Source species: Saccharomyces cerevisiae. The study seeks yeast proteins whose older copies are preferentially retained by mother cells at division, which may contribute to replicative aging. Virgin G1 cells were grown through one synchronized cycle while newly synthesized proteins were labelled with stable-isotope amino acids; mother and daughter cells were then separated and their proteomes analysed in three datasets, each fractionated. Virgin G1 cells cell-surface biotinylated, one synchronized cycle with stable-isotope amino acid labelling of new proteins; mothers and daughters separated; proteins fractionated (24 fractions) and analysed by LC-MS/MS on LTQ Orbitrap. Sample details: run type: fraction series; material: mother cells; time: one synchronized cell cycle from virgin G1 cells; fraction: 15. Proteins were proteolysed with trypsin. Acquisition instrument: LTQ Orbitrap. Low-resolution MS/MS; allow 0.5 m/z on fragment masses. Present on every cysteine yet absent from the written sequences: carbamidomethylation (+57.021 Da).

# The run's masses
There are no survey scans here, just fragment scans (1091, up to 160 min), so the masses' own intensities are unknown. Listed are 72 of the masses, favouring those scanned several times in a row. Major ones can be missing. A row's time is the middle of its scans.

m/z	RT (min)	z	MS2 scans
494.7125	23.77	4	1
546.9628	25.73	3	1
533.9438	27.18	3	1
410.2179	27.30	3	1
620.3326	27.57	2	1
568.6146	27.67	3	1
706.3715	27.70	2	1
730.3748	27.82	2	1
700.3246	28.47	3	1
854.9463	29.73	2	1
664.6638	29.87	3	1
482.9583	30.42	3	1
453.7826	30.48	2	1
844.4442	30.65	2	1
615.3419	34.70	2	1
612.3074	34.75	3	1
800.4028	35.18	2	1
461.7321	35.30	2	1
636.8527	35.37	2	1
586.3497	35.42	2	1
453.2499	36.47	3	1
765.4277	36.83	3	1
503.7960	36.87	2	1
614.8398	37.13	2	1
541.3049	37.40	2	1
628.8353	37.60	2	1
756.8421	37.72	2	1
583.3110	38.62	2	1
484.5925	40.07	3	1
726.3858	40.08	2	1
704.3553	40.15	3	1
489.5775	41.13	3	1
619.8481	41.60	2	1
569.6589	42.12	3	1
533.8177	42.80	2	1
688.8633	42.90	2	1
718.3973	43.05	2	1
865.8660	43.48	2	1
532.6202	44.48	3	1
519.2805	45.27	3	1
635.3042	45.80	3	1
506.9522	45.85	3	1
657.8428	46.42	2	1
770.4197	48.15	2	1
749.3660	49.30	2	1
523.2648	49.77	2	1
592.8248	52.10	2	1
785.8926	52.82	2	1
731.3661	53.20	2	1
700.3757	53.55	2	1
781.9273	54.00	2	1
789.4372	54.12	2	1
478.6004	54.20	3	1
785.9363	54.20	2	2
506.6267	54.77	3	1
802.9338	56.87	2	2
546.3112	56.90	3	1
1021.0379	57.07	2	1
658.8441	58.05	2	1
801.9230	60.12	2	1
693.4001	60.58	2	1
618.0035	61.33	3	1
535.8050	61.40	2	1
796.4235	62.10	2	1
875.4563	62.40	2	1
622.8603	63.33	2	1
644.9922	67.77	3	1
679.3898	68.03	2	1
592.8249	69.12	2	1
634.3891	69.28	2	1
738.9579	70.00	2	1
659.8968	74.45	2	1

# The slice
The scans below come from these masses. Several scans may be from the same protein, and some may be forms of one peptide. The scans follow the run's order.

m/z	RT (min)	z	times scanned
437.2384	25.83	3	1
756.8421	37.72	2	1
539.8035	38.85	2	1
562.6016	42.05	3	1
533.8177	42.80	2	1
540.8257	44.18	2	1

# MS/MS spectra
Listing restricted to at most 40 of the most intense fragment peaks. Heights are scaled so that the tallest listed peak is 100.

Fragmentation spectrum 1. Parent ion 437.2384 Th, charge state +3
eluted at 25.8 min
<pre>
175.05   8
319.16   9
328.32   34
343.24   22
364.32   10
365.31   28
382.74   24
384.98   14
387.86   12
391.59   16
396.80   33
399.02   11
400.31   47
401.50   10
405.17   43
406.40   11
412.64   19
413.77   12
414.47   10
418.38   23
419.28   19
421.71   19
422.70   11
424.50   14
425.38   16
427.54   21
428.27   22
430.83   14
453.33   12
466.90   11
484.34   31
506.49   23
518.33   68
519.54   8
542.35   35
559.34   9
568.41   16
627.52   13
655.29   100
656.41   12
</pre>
Peptide candidates:
1. RADAQIHITER 99%
Source protein: Protein SPA2 (SPA2, P23201)
Marked peaks:
175.05 → y1
328.32 → y5(2+) or b6(2+)
343.24 → b3
384.98 → y6(2+)
396.80 → b7(2+)
405.17 → y3
453.33 → b8(2+)
484.34 → y8(2+)
518.33 → y4
568.41 → b10(2+) or y10-H2O(2+)
655.29 → y5 or b6

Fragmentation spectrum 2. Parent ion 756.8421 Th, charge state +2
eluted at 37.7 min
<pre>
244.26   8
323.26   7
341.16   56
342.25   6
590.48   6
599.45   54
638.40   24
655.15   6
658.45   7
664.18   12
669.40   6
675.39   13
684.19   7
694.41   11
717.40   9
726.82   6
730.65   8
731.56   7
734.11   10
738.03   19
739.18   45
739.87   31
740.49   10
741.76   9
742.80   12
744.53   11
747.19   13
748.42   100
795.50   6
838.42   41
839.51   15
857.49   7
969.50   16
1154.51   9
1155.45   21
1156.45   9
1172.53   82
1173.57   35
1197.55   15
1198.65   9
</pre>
Peptide candidates:
1. WENNMSICHPPK 99%
Source protein: DNA topoisomerase 2 (TOP2, P06786)
Marked peaks:
244.26 → y2
323.26 → y3-H2O
341.16 → y3
590.48 → y10-H2O(2+)
599.45 → y10(2+)
638.40 → y5
658.45 → b5-NH3
664.18 → y11(2+)
675.39 → b5
838.42 → y7
839.51 → y7 13C
857.49 → b7-H2O
969.50 → y8
1154.51 → b9-H2O
1155.45 → b9-NH3
1156.45 → b9-NH3 13C
1172.53 → b9
1173.57 → b9 13C
1197.55 → y10
1198.65 → y10 13C

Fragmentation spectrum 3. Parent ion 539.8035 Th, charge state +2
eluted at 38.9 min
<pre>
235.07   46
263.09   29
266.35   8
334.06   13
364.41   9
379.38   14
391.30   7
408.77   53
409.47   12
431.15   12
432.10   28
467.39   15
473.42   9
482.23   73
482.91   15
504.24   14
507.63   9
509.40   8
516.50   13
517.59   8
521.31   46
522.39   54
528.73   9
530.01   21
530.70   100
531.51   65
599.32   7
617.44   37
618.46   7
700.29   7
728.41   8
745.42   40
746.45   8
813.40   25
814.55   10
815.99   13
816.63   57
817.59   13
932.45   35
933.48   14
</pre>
Peptide candidates:
1. DFAQTHILK[Label:13C(6)] 99%
Source protein: Probable metalloprotease ARX1 (ARX1, Q03862)
Marked peaks:
235.07 → a2
263.09 → b2
266.35 → y2
334.06 → b3
364.41 → y6-H2O(2+)
379.38 → y3
408.77 → y7(2+)
482.23 → y8(2+)
516.50 → y4
530.70 → precursor-H2O(2+)
599.32 → y5-H2O
617.44 → y5
618.46 → y5 13C
700.29 → b6
728.41 → y6-NH3
745.42 → y6
746.45 → y6 13C
813.40 → b7
814.55 → b7 13C
816.63 → y7
817.59 → y7 13C

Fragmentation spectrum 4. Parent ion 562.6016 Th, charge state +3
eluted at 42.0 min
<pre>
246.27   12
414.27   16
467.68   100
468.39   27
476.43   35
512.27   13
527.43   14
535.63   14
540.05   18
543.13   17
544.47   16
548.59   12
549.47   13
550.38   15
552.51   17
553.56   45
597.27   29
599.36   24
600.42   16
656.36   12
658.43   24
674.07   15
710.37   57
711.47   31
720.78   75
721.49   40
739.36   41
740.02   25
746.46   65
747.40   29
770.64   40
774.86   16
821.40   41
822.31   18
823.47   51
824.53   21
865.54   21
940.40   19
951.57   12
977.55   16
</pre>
Peptide candidates:
1. HAMTGCYLFSHEVK[Label:13C(6)] 65%
Source protein: Dolichyl-phosphate-mannose--protein mannosyltransferase 1 (PMT1, P33775), if the peptide is right
Marked peaks:
467.68 → b8(2+)
512.27 → b13(3+)
658.43 → b6
674.07 → y11(2+)
739.36 → y12(2+)
774.86 → y13(2+)
821.40 → b7
822.31 → b7 13C
865.54 → y7

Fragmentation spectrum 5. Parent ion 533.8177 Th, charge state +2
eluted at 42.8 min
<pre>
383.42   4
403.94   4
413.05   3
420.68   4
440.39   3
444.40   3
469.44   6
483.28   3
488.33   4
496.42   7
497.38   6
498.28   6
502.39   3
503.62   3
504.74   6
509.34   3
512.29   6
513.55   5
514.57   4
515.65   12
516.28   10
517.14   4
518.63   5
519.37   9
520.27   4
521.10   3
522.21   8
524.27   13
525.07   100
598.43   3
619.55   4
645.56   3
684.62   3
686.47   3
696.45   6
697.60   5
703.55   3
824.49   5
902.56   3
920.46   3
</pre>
Peptide candidates:
1. EIQSLIHVK 99%
Source protein: Transcription initiation factor IIB (SUA7, P29055)
Marked peaks:
383.42 → y3
440.39 → b4-H2O
496.42 → y4
525.07 → precursor-H2O(2+)
696.45 → y6
824.49 → y7
902.56 → b8-H2O

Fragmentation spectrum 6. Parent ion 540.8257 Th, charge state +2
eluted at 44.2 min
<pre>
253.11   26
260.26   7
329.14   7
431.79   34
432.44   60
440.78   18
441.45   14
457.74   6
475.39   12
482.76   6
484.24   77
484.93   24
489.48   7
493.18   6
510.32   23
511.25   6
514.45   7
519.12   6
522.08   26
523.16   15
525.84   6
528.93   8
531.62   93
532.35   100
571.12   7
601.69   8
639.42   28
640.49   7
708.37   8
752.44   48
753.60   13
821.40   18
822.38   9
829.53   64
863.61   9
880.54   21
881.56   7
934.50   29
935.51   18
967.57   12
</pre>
Peptide candidates:
1. ISQLEHILK 99%
Source protein: DNA topoisomerase 2 (TOP2, P06786)
Marked peaks:
260.26 → y2
329.14 → b3
431.79 → y7-H2O(2+)
440.78 → y7(2+)
475.39 → y8-H2O(2+)
484.24 → y8(2+)
510.32 → y4
511.25 → y4 13C
531.62 → precursor-H2O(2+)
639.42 → y5
640.49 → y5 13C
708.37 → b6
752.44 → y6
753.60 → y6 13C
821.40 → b7
822.38 → b7 13C
880.54 → y7
881.56 → y7 13C
934.50 → b8
935.51 → b8 13C
967.57 → y8

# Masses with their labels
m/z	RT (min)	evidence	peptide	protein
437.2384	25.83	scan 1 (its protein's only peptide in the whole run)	RADAQIHITER	SPA2 (rests on one peptide)
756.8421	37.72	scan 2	WENNMSICHPPK	TOP2
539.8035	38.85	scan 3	DFAQTHILK[Label:13C(6)]	ARX1
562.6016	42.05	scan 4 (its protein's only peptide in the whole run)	HAMTGCYLFSHEVK[Label:13C(6)] (uncertain)	PMT1, if the peptide is right (rests on one peptide)
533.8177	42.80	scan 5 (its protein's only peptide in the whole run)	EIQSLIHVK	SUA7 (rests on one peptide)
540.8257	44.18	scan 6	ISQLEHILK	TOP2

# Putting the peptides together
- Scans 2 and 6: 2 peptides of DNA topoisomerase 2 (TOP2, P06786). These scans cover residues 15-23 and 173-184 of its 1428 residues.